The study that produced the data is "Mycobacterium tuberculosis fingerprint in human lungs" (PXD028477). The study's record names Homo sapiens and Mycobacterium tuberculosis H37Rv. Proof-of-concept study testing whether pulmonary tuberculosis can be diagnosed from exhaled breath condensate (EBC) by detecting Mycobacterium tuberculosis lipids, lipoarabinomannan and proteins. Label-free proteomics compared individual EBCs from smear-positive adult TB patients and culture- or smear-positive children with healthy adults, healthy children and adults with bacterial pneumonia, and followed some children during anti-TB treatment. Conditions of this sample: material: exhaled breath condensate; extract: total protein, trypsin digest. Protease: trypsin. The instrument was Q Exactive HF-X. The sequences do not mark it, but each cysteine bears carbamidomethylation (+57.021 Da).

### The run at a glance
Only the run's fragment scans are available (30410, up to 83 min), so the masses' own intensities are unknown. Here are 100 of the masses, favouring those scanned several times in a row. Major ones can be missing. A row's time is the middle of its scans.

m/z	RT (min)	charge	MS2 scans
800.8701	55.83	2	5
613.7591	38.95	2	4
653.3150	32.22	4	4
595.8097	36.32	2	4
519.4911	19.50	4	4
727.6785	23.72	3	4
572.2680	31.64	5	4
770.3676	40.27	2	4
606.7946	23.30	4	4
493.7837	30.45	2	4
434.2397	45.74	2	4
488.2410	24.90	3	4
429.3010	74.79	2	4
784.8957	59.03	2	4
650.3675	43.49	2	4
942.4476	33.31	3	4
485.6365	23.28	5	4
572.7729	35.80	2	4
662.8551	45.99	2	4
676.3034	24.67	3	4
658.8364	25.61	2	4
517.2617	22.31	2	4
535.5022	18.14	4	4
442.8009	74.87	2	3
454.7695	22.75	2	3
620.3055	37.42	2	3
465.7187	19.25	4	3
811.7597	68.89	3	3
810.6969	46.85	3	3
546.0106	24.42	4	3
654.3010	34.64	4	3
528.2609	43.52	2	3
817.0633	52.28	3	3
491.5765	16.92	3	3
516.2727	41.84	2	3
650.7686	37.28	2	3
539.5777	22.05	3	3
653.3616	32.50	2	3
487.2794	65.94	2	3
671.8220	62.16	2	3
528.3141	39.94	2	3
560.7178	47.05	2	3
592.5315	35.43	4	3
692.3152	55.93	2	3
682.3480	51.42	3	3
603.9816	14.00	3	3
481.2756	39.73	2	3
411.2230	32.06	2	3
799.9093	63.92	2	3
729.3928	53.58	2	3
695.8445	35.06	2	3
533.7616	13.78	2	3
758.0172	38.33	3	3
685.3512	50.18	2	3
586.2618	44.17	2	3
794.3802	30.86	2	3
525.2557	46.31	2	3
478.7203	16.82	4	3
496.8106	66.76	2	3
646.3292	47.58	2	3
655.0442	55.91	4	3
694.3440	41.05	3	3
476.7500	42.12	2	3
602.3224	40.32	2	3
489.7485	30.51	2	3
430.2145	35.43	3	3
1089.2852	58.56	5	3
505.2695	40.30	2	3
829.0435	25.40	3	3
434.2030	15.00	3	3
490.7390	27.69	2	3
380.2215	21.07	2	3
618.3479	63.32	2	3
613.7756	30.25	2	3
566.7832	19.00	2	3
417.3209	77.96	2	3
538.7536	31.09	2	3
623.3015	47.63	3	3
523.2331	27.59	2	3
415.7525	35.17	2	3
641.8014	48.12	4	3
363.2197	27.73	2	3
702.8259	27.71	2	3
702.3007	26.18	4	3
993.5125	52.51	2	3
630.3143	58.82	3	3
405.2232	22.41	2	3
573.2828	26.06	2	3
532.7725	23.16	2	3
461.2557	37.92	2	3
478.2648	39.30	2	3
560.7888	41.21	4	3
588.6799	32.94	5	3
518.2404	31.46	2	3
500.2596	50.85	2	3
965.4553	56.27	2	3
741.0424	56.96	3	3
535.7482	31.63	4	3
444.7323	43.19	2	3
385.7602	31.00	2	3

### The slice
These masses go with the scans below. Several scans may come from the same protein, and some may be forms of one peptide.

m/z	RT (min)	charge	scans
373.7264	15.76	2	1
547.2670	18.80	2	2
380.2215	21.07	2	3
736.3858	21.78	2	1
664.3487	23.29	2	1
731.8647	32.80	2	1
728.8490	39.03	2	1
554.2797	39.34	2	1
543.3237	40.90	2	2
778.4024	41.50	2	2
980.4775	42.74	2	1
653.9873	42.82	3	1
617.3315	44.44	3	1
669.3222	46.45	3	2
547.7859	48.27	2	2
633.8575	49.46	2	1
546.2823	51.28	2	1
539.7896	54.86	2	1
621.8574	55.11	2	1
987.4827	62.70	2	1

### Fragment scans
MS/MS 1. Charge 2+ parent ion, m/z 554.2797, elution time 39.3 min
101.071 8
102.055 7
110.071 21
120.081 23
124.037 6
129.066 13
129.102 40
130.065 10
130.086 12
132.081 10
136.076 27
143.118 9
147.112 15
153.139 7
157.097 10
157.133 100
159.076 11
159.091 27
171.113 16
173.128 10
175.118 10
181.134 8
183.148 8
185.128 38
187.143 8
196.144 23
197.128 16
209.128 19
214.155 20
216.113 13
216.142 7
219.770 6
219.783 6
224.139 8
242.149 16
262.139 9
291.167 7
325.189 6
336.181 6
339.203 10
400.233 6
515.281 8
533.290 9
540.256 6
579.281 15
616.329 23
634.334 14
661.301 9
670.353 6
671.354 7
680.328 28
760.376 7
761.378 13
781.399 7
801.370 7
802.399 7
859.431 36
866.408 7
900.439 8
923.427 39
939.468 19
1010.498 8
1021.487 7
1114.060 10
Marked peaks: [(147.112, "y_1+ +K"), (262.139, "y_2+ +D"), (579.281, "y_5+ +GM(+15.99)L"), (680.328, "y_6+ +T"), (866.408, "y_7+ +W"), (923.427, "y_8+ +G"), (185.128, "b_2+ +AL"), (242.149, "b_3+ +G"), (129.102, "y_1-H2O+"), (130.086, "y_1-NH3+"), (515.281, "y_5-CH4SO+"), (616.329, "y_6-CH4SO+"), (859.431, "y_8-CH4SO+"), (224.139, "b_3-H2O+"), (157.133, "a_2+"), (214.155, "a_3+"), (159.091, "W immonium")]
Candidate sequences: {"ALGWTGM(+15.99)LDK": "very high"}

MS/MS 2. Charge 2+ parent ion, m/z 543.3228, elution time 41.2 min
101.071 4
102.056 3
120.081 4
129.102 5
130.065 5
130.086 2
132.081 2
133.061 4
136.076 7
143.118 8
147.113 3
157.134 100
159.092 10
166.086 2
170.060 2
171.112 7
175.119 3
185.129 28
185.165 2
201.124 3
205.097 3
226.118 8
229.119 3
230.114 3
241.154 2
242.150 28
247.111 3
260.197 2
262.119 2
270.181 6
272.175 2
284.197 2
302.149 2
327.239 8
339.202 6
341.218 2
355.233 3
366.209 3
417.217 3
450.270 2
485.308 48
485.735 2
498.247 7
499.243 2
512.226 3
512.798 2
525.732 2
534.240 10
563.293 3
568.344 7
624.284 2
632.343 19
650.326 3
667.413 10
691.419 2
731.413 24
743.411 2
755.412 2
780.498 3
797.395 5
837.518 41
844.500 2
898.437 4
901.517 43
Marked peaks: [(147.113, "y_1+ +K"), (260.197, "y_2+ +L"), (485.308, "y_4+ +PQ"), (632.343, "y_5+ +M(+15.99)"), (731.413, "y_6+ +V"), (366.209, "y_6++"), (844.500, "y_7+ +L"), (901.517, "y_8+ +G"), (185.129, "b_2+ +AI"), (242.150, "b_3+ +G"), (355.233, "b_4+ +L"), (129.102, "y_1-H2O+"), (130.086, "y_1-NH3+"), (568.344, "y_5-CH4SO+"), (667.413, "y_6-CH4SO+"), (780.498, "y_7-CH4SO+"), (837.518, "y_8-CH4SO+"), (157.134, "a_2+"), (327.239, "a_4+"), (143.118, "internal-IG-CO"), (171.112, "internal-IG"), (226.118, "internal-PQ"), (247.111, "internal-VM(+15.99)"), (270.181, "internal-GLV"), (284.197, "internal-IGL"), (339.202, "internal-PQL"), (417.217, "internal-GLVM(+15.99)"), (101.071, "Q immonium")]
Candidate sequences: {"AIGLVM(+15.99)PQLK": "very high"}

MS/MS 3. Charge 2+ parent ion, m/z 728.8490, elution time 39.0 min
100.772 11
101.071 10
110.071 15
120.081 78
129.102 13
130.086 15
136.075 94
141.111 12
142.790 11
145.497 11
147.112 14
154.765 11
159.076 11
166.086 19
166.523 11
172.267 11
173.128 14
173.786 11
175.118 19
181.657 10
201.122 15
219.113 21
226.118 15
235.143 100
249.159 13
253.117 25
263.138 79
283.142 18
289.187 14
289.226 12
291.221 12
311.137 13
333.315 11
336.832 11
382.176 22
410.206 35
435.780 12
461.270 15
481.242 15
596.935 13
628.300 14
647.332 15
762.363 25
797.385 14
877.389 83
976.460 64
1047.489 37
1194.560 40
Marked peaks: [(147.112, "y_1+ +K"), (289.187, "y_3+ +AA"), (461.270, "y_5+ +AT"), (647.332, "y_7+ +AD"), (762.363, "y_8+ +D"), (877.389, "y_9+ +D"), (976.460, "y_10+ +V"), (1047.489, "y_11+ +A"), (1194.560, "y_12+ +F"), (263.138, "b_2+ +VY"), (410.206, "b_3+ +F"), (481.242, "b_4+ +A"), (129.102, "y_1-H2O+"), (130.086, "y_1-NH3+"), (201.122, "y_2-NH3+"), (235.143, "a_2+"), (219.113, "internal-FA"), (283.142, "internal-YF-CO"), (311.137, "internal-YF"), (382.176, "internal-YFA"), (120.081, "F immonium"), (136.075, "Y immonium")]
Candidate sequences: {"VYFAVDDADATAAK": "very high"}

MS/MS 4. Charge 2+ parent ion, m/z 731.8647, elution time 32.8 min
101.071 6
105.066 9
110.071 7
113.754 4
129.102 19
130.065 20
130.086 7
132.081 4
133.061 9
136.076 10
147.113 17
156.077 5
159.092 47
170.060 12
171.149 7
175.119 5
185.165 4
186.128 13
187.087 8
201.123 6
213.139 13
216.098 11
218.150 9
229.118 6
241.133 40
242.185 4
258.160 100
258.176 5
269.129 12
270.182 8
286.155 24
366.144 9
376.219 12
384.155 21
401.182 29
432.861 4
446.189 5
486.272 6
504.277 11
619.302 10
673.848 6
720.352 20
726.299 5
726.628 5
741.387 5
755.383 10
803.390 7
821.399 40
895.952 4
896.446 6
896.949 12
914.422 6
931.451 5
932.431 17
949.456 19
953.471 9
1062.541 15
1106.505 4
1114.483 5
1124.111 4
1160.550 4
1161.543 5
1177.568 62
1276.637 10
Marked peaks: [(147.113, "y_1+ +K"), (218.150, "y_2+ +A"), (376.219, "y_4+ +SA"), (504.277, "y_5+ +Q"), (619.302, "y_6+ +D"), (720.352, "y_7+ +T"), (821.399, "y_8+ +T"), (949.456, "y_9+ +Q"), (1062.541, "y_10+ +L"), (1177.568, "y_11+ +D"), (1276.637, "y_12+ +V"), (286.155, "b_2+ +WV"), (401.182, "b_3+ +D"), (129.102, "y_1-H2O+"), (130.086, "y_1-NH3+"), (201.123, "y_2-NH3+"), (486.272, "y_5-H2O+"), (803.390, "y_8-H2O+"), (931.451, "y_9-H2O+"), (932.431, "y_9-NH3+"), (1160.550, "y_11-NH3+"), (258.160, "a_2+"), (216.098, "internal-QS"), (229.118, "internal-DL"), (446.189, "internal-QTTD"), (101.071, "Q immonium"), (159.092, "W immonium")]
Candidate sequences: {"WVDLQTTDQSAAK": "very high"}

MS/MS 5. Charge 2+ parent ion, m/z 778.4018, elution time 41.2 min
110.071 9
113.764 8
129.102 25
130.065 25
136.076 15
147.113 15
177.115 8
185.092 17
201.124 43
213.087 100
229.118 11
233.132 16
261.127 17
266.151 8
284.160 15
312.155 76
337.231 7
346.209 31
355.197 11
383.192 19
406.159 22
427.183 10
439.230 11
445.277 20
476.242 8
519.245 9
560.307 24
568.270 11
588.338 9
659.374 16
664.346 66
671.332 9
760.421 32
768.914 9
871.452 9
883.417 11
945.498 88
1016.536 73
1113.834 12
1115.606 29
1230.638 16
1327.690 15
Marked peaks: [(147.113, "y_1+ +K"), (346.209, "y_3+ +AQ"), (445.277, "y_4+ +V"), (560.307, "y_5+ +D"), (659.374, "y_6+ +V"), (760.421, "y_7+ +T"), (945.498, "y_9+ +GQ"), (1016.536, "y_10+ +A"), (1115.606, "y_11+ +V"), (1230.638, "y_12+ +D"), (1327.690, "y_13+ +P"), (664.346, "y_13++"), (229.118, "b_2+ +DI"), (129.102, "y_1-H2O+"), (871.452, "y_8-NH3+"), (201.124, "a_2+"), (185.092, "internal-PD-CO"), (213.087, "internal-PD"), (312.155, "internal-PDV"), (383.192, "internal-PDVA"), (568.270, "internal-PDVAGQ")]
Candidate sequences: {"DIPDVAGQTVDVAQK": "very high"}

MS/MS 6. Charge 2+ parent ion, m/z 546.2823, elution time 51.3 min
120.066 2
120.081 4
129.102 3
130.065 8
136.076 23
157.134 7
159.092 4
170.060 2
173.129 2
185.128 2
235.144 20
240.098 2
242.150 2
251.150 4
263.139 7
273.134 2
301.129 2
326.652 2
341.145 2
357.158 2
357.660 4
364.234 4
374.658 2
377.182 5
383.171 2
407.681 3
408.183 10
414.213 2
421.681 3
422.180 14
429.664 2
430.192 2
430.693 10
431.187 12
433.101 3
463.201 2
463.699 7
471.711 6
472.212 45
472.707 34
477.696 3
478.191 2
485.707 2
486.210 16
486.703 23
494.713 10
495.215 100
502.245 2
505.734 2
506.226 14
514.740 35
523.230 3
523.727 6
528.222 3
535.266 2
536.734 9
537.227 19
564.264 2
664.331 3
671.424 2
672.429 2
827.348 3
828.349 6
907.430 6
Compared with scan 1, the neutral mass is about 15.99 Da lighter. The peaks in common include that scan's b_2+ and b_3+. Shifted by that mass: scan 1's y_6+ to 664.331, y_8+ to 907.430.
Marked peaks: [(664.331, "y_6+"), (907.430, "y_8+ +GW"), (185.128, "b_2+ +AL"), (242.150, "b_3+ +G"), (129.102, "y_1-H2O+"), (502.245, "y_9-NH3++"), (157.134, "a_2+"), (159.092, "W immonium")]
Candidate sequences: {"ALGWTGMLDK": "high"}

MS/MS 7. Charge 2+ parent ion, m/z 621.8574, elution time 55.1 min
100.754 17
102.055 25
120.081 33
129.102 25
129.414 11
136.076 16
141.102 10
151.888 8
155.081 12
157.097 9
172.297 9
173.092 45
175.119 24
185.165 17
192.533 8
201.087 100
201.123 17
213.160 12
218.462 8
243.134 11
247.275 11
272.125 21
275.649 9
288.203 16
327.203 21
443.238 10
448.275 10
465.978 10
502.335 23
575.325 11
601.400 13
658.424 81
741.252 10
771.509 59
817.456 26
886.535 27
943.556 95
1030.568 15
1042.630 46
Marked peaks: [(175.119, "y_1+ +R"), (288.203, "y_2+ +L"), (502.335, "y_4+ +TL"), (601.400, "y_5+ +V"), (658.424, "y_6+ +G"), (771.509, "y_7+ +L"), (886.535, "y_8+ +D"), (943.556, "y_9+ +G"), (1042.630, "y_10+ +V"), (201.087, "b_2+ +AE"), (173.092, "a_2+"), (129.102, "internal-VG-CO"), (157.097, "internal-VG"), (201.123, "internal-VT"), (272.125, "internal-VGD"), (102.055, "E immonium")]
Candidate sequences: {"AEVGDLGVTLLR": "very high"}

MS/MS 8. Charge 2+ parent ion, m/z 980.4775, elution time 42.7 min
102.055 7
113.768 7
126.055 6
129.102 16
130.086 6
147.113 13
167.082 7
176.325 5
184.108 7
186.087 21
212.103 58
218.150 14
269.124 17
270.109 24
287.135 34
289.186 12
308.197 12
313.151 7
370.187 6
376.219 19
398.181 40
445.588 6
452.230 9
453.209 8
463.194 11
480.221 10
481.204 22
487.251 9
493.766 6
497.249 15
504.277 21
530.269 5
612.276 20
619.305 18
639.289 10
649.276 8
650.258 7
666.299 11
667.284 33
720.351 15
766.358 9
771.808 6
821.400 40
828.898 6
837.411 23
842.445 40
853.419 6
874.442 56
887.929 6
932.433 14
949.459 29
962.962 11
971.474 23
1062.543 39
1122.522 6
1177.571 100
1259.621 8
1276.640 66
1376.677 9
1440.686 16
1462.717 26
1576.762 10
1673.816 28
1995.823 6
Compared with scan 4, this peptide measures about 497.23 Da heavier. Recurring here: scan 4's y_5+, y_6+, y_7+, y_8+, y_9+, y_10+, y_11+ and y_12+.
Marked peaks: [(147.113, "y_1+ +K"), (218.150, "y_2+ +A"), (289.186, "y_3+ +A"), (376.219, "y_4+ +S"), (504.277, "y_5+ +Q"), (619.305, "y_6+ +D"), (720.351, "y_7+ +T"), (821.400, "y_8+ +T"), (949.459, "y_9+ +Q"), (1062.543, "y_10+ +L"), (1177.571, "y_11+ +D"), (1276.640, "y_12+ +V"), (1462.717, "y_13+ +W"), (1576.762, "y_14+ +N"), (1673.816, "y_15+ +P"), (837.411, "y_15++"), (887.929, "y_16++ +T"), (186.087, "b_2+ +QG"), (287.135, "b_3+ +T"), (129.102, "y_1-H2O+"), (130.086, "y_1-NH3+"), (487.251, "y_5-NH3+"), (932.433, "y_9-NH3+"), (1259.621, "y_12-NH3+"), (828.898, "y_15-NH3++"), (269.124, "b_3-H2O+"), (270.109, "b_3-NH3+"), (480.221, "b_5-H2O+"), (481.204, "b_5-NH3+"), (666.299, "b_6-H2O+"), (667.284, "b_6-NH3+"), (766.358, "b_7-NH3+"), (1122.522, "b_10-NH3+"), (971.474, "precursor-H2O++"), (184.108, "internal-PN-CO"), (212.103, "internal-PN"), (313.151, "internal-TPN"), (398.181, "internal-PNW"), (497.249, "internal-PNWV"), (612.276, "internal-PNWVD")]
Candidate sequences: {"QGTPNWVDLQTTDQSAAK": "very high"}

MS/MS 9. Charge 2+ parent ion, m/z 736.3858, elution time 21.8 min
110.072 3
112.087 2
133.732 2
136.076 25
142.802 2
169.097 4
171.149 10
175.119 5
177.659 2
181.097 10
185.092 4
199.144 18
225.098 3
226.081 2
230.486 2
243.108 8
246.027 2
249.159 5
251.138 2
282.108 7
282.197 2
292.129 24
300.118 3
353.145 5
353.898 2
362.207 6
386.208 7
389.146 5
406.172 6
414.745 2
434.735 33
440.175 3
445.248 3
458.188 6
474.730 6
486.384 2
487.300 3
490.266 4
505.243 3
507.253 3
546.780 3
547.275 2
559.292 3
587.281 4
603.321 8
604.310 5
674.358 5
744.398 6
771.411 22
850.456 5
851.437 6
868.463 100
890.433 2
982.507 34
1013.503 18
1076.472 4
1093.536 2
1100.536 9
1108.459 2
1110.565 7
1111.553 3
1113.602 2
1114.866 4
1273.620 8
Marked peaks: [(175.119, "y_1+ +R"), (445.248, "y_4+ +GVN"), (603.321, "y_6+ +GT"), (674.358, "y_7+ +A"), (771.411, "y_8+ +P"), (386.208, "y_8++"), (868.463, "y_9+ +P"), (434.735, "y_9++"), (982.507, "y_10+ +N"), (1110.565, "y_11+ +Q"), (1273.620, "y_12+ +Y"), (199.144, "b_2+ +VV"), (362.207, "b_3+ +Y"), (490.266, "b_4+ +Q"), (604.310, "b_5+ +N"), (850.456, "y_9-H2O+"), (1093.536, "y_11-NH3+"), (546.780, "y_11-H2O++"), (547.275, "y_11-NH3++"), (587.281, "b_5-NH3+"), (851.437, "b_8-H2O+"), (171.149, "a_2+"), (169.097, "internal-PA"), (243.108, "internal-QN"), (292.129, "internal-YQ"), (406.172, "internal-YQN"), (505.243, "internal-VYQN"), (112.087, "R-NH3 immonium"), (136.076, "Y immonium")]
Candidate sequences: {"VVYQNPPAGTGVNR": "very high"}

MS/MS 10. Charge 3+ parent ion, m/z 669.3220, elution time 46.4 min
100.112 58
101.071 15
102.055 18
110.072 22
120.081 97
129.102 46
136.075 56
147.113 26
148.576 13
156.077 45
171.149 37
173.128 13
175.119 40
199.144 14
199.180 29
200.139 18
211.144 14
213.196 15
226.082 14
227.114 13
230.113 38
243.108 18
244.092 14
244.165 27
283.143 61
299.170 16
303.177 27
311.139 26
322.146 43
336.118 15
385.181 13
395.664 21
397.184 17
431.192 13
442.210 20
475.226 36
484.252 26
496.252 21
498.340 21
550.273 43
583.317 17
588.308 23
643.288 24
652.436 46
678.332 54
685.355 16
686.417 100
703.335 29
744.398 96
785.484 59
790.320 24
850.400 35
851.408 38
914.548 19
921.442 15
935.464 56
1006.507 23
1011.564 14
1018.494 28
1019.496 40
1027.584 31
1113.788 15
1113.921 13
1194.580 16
Marked peaks: [(175.119, "y_1+ +R"), (303.177, "y_3+ +AG"), (475.226, "y_5+ +GD"), (588.308, "y_6+ +I"), (703.335, "y_7+ +D"), (850.400, "y_8+ +F"), (921.442, "y_9+ +A"), (1018.494, "y_10+ +P"), (199.144, "b_2+ +VV"), (171.149, "a_2+"), (101.071, "Q immonium"), (120.081, "F immonium"), (851.408, "y_8+ isotope")]
Candidate sequences: {"VVPGGGQVM(+15.99)M(+15.99)PAFDIGDAGR": "high"}
Further peaks fit a co-eluting peptide: FYNQVSTPLLR, 2+, precursor 669.36. Ions: b_2+ 311.139, y_4+ 498.340, y_6+ 686.417, y_7+ 785.484, y_9+ 1027.584

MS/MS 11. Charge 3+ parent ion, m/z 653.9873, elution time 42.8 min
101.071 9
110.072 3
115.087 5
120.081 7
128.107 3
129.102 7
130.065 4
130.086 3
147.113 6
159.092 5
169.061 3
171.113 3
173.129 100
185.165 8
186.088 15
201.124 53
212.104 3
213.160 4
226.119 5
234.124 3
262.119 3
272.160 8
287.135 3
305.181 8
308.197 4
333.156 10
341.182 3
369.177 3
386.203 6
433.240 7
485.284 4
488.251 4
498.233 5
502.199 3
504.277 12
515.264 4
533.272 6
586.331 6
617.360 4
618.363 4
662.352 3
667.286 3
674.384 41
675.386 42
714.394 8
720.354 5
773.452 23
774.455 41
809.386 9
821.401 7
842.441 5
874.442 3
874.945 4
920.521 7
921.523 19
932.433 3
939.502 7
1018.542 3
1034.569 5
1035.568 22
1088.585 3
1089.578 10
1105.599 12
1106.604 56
Same neutral mass as scan 8, at another charge and at about the same time. Recurring here: that scan's b_2+, b_3+, y_1+, y_5+, y_7+ and y_8+.
Marked peaks: [(147.113, "y_1+ +K"), (504.277, "y_5+"), (720.354, "y_7+ +TD"), (821.401, "y_8+ +T"), (186.088, "b_2+ +QG"), (287.135, "b_3+ +T"), (498.233, "b_5+ +PN"), (129.102, "y_1-H2O+"), (130.086, "y_1-NH3+"), (201.124, "y_2-NH3+"), (272.160, "y_3-NH3+"), (932.433, "y_9-NH3+"), (169.061, "b_2-NH3+"), (667.286, "b_6-NH3+"), (101.071, "a_1+"), (159.092, "W immonium")]
Candidate sequences: {"QGTPNWVDLQTTDQSAAK": "high"}
Further peaks fit a co-eluting peptide: TVANFVGLAQGTK, 2+, precursor 653.36. Ions: y_3+ 305.181, b_4+ 386.203, y_4+ 433.240, b_5+ 533.272, y_6+ 617.360, y_7+ 674.384, y_8+ 773.452, y_9+ 920.521, y_10+ 1034.569, y_11+ 1105.599

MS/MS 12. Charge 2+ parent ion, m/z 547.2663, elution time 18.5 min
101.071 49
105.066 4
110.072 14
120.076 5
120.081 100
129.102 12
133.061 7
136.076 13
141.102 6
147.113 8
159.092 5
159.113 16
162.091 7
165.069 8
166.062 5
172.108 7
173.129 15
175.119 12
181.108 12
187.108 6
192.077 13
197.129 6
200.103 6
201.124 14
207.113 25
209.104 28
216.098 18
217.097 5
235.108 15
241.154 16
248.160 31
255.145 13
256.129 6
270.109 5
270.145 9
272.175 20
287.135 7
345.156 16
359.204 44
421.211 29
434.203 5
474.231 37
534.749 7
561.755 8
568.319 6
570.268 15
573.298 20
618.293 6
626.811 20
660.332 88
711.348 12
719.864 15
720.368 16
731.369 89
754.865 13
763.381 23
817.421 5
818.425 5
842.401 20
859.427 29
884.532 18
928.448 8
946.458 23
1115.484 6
Marked peaks: [(175.119, "y_1+ +R"), (272.175, "y_2+ +P"), (359.204, "y_3+ +S"), (474.231, "y_4+ +D"), (573.298, "y_5+ +V"), (660.332, "y_6+ +S"), (731.369, "y_7+ +A"), (859.427, "y_8+ +Q"), (946.458, "y_9+ +S"), (235.108, "b_2+ +FS"), (434.203, "b_4+ +QA"), (255.145, "y_2-NH3+"), (842.401, "y_8-NH3+"), (421.211, "y_8-H2O++"), (928.448, "y_9-H2O+"), (217.097, "b_2-H2O+"), (345.156, "b_3-H2O+"), (207.113, "a_2+"), (159.113, "internal-SV-CO"), (172.108, "internal-QA-CO"), (187.108, "internal-SV"), (200.103, "internal-QA"), (216.098, "internal-SQ"), (287.135, "internal-SQA"), (101.071, "Q immonium"), (120.081, "F immonium")]
Candidate sequences: {"FSQASVDSPR": "very high"}

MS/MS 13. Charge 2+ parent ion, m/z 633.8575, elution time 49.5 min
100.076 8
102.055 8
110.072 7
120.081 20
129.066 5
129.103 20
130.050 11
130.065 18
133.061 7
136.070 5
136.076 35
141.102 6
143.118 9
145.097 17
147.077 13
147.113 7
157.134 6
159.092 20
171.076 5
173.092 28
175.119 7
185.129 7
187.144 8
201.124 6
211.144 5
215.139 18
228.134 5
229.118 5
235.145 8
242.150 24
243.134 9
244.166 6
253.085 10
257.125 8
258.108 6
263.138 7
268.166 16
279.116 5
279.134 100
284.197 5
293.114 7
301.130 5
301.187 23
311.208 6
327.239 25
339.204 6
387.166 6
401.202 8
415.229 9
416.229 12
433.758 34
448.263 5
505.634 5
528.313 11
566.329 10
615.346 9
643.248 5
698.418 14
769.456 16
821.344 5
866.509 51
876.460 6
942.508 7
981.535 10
Marked peaks: [(147.113, "y_1+ +K"), (301.187, "y_3+ +PG"), (415.229, "y_4+ +N"), (528.313, "y_5+ +L"), (698.418, "y_7+ +GI"), (769.456, "y_8+ +A"), (866.509, "y_9+ +P"), (433.758, "y_9++"), (981.535, "y_10+ +D"), (173.092, "b_2+ +AT"), (401.202, "b_4+ +LD"), (129.103, "y_1-H2O+"), (268.166, "b_3-H2O+"), (145.097, "a_2+"), (242.150, "internal-AGI"), (284.197, "internal-GIL"), (339.204, "internal-PAGI"), (566.329, "internal-PAGILN")]
Candidate sequences: {"ATLDPAGILNPGK": "very high"}

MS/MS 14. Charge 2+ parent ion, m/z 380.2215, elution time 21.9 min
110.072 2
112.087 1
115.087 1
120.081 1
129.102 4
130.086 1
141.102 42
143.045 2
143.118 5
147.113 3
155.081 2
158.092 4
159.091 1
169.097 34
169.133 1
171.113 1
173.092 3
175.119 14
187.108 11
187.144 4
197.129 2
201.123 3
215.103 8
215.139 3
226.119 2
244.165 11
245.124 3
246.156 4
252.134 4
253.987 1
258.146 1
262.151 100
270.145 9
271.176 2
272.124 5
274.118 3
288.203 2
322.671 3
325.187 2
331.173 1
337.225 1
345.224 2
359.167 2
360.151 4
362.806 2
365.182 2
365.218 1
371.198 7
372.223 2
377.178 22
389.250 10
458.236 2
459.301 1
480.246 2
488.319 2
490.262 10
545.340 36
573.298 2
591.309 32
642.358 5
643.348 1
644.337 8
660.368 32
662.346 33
Marked peaks: [(175.119, "y_1+ +R"), (288.203, "y_2+ +L"), (389.250, "y_3+ +T"), (488.319, "y_4+ +V"), (545.340, "y_5+ +G"), (660.368, "y_6+ +D"), (215.103, "b_2+ +VD"), (272.124, "b_3+ +G"), (158.092, "y_1-NH3+"), (271.176, "y_2-NH3+"), (372.223, "y_3-NH3+"), (642.358, "y_6-H2O+"), (187.108, "a_2+"), (258.146, "internal-GVT"), (112.087, "R-NH3 immonium")]
Candidate sequences: {"VDGVTLR": "very high"}

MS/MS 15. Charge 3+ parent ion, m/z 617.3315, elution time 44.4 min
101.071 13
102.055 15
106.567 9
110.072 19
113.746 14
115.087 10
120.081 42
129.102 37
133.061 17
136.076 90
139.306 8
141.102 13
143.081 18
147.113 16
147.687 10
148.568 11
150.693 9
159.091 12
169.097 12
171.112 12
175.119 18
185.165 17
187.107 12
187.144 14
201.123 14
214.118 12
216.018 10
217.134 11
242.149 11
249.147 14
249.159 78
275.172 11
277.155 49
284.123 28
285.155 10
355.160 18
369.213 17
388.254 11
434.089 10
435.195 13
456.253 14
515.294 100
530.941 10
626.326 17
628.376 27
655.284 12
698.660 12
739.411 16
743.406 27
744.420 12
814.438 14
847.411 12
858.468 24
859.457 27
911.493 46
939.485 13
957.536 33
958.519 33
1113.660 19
Marked peaks: [(175.119, "y_1+ +R"), (515.294, "y_5+"), (628.376, "y_6+ +I"), (743.406, "y_7+ +D"), (814.438, "y_8+ +A"), (911.493, "y_9+ +P"), (456.253, "y_9++"), (143.081, "b_2+ +AA"), (214.118, "b_3+ +A"), (285.155, "b_4+ +A"), (626.326, "b_8+"), (739.411, "b_9+ +I"), (939.485, "b_11+ +AE"), (249.147, "y_5-H2O++"), (115.087, "a_2+"), (284.123, "internal-PAD"), (101.071, "Q immonium"), (102.055, "E immonium")]
Candidate sequences: {"AAAAGGQVIAEPADIPSVGR": "very high"}

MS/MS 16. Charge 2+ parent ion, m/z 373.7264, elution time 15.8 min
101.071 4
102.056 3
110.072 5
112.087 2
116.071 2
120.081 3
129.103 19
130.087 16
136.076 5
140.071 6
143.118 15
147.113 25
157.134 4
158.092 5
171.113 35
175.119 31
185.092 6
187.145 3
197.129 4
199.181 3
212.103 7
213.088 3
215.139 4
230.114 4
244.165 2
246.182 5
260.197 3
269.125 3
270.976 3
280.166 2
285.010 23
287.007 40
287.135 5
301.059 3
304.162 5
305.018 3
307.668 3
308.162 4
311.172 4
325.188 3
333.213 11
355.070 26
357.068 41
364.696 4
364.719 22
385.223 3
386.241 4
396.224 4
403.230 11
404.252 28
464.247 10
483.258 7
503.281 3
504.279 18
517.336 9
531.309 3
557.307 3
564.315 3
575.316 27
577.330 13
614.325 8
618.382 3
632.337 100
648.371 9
Marked peaks: [(147.113, "y_1+ +K"), (246.182, "y_2+ +V"), (333.213, "y_3+ +S"), (404.252, "y_4+ +A"), (517.336, "y_5+ +I"), (618.382, "y_6+ +T"), (230.114, "b_2+ +QT"), (129.103, "y_1-H2O+"), (130.087, "y_1-NH3+"), (386.241, "y_4-H2O+"), (212.103, "b_2-H2O+"), (213.088, "b_2-NH3+"), (325.188, "b_3-H2O+"), (396.224, "b_4-H2O+"), (483.258, "b_5-H2O+"), (101.071, "a_1+"), (364.719, "precursor-H2O++")]
Candidate sequences: {"QTIASVK": "high"}
Further peaks fit a co-eluting peptide: LGATVER, 2+, precursor 373.21. Ions: b_2+ 171.113, y_1+ 175.119, y_2+ 304.162, y_3+ 403.230, y_4+ 504.279, y_5+ 575.316, y_6+ 632.337

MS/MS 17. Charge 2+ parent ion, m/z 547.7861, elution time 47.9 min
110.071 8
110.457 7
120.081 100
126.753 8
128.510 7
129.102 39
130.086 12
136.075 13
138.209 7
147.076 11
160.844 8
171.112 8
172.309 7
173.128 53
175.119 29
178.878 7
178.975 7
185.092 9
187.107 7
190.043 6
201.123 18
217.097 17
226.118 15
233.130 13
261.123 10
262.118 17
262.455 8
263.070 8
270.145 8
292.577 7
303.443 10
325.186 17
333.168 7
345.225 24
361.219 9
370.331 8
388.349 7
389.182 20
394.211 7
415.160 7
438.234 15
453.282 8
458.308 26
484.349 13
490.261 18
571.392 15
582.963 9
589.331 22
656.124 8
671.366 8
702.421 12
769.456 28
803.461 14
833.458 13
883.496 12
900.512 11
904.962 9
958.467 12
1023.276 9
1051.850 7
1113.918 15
Marked peaks: [(175.119, "y_1+ +R"), (345.225, "y_3+ +GL"), (458.308, "y_4+ +L"), (571.392, "y_5+ +I"), (833.458, "y_7+ +DM(+15.99)"), (262.118, "b_2+ +FN"), (769.456, "y_7-CH4SO+"), (883.496, "y_8-CH4SO+"), (120.081, "F immonium")]
Candidate sequences: {"FNDM(+15.99)ILGLR": "very high"}

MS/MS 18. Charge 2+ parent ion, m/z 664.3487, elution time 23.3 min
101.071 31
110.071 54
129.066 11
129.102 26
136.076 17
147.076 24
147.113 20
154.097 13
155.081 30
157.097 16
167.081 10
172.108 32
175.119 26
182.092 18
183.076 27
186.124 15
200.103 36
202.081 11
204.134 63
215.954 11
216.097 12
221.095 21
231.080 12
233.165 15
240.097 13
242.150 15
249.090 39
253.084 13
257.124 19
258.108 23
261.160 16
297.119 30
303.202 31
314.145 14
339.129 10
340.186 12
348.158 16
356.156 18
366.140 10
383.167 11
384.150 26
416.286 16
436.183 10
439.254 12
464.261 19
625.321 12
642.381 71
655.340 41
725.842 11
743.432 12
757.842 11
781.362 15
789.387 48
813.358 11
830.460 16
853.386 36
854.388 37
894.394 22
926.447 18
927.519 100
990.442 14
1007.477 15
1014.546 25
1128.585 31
Marked peaks: [(147.113, "y_1+ +K"), (204.134, "y_2+ +G"), (303.202, "y_3+ +V"), (416.286, "y_4+ +L"), (642.381, "y_6+ +PE"), (743.432, "y_7+ +T"), (830.460, "y_8+ +S"), (927.519, "y_9+ +P"), (464.261, "y_9++"), (1014.546, "y_10+ +S"), (1128.585, "y_11+ +N"), (200.103, "b_2+ +QA"), (314.145, "b_3+ +N"), (129.102, "y_1-H2O+"), (186.124, "y_2-H2O+"), (182.092, "b_2-H2O+"), (183.076, "b_2-NH3+"), (297.119, "b_3-NH3+"), (383.167, "b_4-H2O+"), (384.150, "b_4-NH3+"), (894.394, "b_9-H2O+"), (1007.477, "b_10-H2O+"), (101.071, "a_1+"), (172.108, "a_2+"), (655.340, "precursor-H2O++"), (157.097, "internal-VG"), (202.081, "internal-NS"), (340.186, "internal-PEL"), (439.254, "internal-PELV"), (625.321, "internal-PSTPEL")]
Candidate sequences: {"QANSPSTPELVGK": "very high"}

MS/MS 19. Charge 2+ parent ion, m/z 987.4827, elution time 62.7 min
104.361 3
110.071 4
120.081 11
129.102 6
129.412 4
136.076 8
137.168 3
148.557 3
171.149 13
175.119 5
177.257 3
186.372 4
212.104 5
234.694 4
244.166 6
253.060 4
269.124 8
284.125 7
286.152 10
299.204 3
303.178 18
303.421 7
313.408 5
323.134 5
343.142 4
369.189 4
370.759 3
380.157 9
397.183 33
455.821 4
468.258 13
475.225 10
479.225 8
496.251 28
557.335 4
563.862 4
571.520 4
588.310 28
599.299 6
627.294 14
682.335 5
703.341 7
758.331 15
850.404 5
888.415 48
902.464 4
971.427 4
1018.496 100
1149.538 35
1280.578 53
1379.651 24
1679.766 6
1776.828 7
Against scan 10, this peptide measures about 31.99 Da lighter. The peaks in common include scan 10's y_1+, y_3+, y_5+, y_6+, y_7+, y_8+ and y_10+.
Marked peaks: [(175.119, "y_1+ +R"), (303.178, "y_3+ +AG"), (475.225, "y_5+ +GD"), (588.310, "y_6+ +I"), (703.341, "y_7+ +D"), (850.404, "y_8+ +F"), (1018.496, "y_10+ +PA"), (1149.538, "y_11+ +M"), (1280.578, "y_12+ +M"), (1379.651, "y_13+ +V"), (888.415, "y_18++"), (286.152, "y_3-NH3+"), (171.149, "a_2+"), (212.104, "internal-PGG"), (269.124, "internal-PGGG"), (397.183, "internal-PGGGQ"), (496.251, "internal-PGGGQV"), (120.081, "F immonium")]
Candidate sequences: {"VVPGGGQVMMPAFDIGDAGR": "very high"}

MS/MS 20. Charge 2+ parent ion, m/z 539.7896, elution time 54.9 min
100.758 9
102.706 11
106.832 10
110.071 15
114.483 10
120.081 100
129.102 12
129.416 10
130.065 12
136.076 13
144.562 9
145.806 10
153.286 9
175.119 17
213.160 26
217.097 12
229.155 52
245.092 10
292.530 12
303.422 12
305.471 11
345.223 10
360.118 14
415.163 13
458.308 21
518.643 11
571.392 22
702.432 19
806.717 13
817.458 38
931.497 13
Compared with scan 17, this peptide measures about 15.99 Da lighter. Recurring here: scan 17's y_1+, y_3+, y_4+ and y_5+. Moved by the same mass: that scan's y_7+ to 817.458.
Marked peaks: [(175.119, "y_1+ +R"), (345.223, "y_3+ +GL"), (458.308, "y_4+ +L"), (571.392, "y_5+ +I"), (702.432, "y_6+ +M"), (817.458, "y_7+ +D"), (931.497, "y_8+ +N"), (245.092, "b_2-NH3+"), (360.118, "b_3-NH3+"), (120.081, "F immonium")]
Candidate sequences: {"FNDMILGLR": "very high"}

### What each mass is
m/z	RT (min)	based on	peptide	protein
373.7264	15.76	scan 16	QTIASVK	Probable conserved transmembrane protein (O69637)
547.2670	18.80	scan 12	FSQASVDSPR	pknB
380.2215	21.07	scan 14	VDGVTLR	pknB (or a close relative)
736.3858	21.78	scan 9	VVYQNPPAGTGVNR	pknB
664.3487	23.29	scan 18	QANSPSTPELVGK	pknB
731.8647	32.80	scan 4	WVDLQTTDQSAAK	cfp32
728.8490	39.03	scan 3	VYFAVDDADATAAK	cfp32
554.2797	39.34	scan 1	ALGWTGM(+15.99)LDK	pknB
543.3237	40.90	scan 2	AIGLVM(+15.99)PQLK	gap
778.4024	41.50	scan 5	DIPDVAGQTVDVAQK	pknB
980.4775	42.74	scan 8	QGTPNWVDLQTTDQSAAK	cfp32
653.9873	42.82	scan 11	QGTPNWVDLQTTDQSAAK	cfp32
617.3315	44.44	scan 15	AAAAGGQVIAEPADIPSVGR	cfp32
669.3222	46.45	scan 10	VVPGGGQVM(+15.99)M(+15.99)PAFDIGDAGR	cfp32
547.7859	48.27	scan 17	FNDM(+15.99)ILGLR	PUTATIVE FLAVOPROTEIN (A0A655HV25)
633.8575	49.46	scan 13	ATLDPAGILNPGK	PUTATIVE FLAVOPROTEIN (A0A655HV25)
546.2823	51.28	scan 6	ALGWTGMLDK	pknB
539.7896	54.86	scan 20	FNDMILGLR	PUTATIVE FLAVOPROTEIN (A0A655HV25)
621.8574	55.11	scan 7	AEVGDLGVTLLR	PUTATIVE FLAVOPROTEIN (A0A655HV25)
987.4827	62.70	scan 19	VVPGGGQVMMPAFDIGDAGR	cfp32

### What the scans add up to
- Scans 1, 5, 6, 9, 12, 14 and 18: 6 peptides of Serine/threonine-protein kinase PknB (pknB, P9WI81). These scans cover residues 95-101, 454-466, 496-510, 520-529, 580-589 and 603-616 of its 626 residues. 1 of the peptides could also come from a close relative.
- Scans 3, 4, 8, 10, 11, 15 and 19: 5 peptides of Putative glyoxylase CFP32 (cfp32, P9WIR3). These scans cover residues 9-26, 93-112 and 207-240 of its 261 residues.
- Scans 7, 13, 17 and 20: 3 peptides of PUTATIVE FLAVOPROTEIN (ERS007679_00937, A0A655HV25). These scans cover residues 223-231, 499-510 and 514-526 of its 529 residues.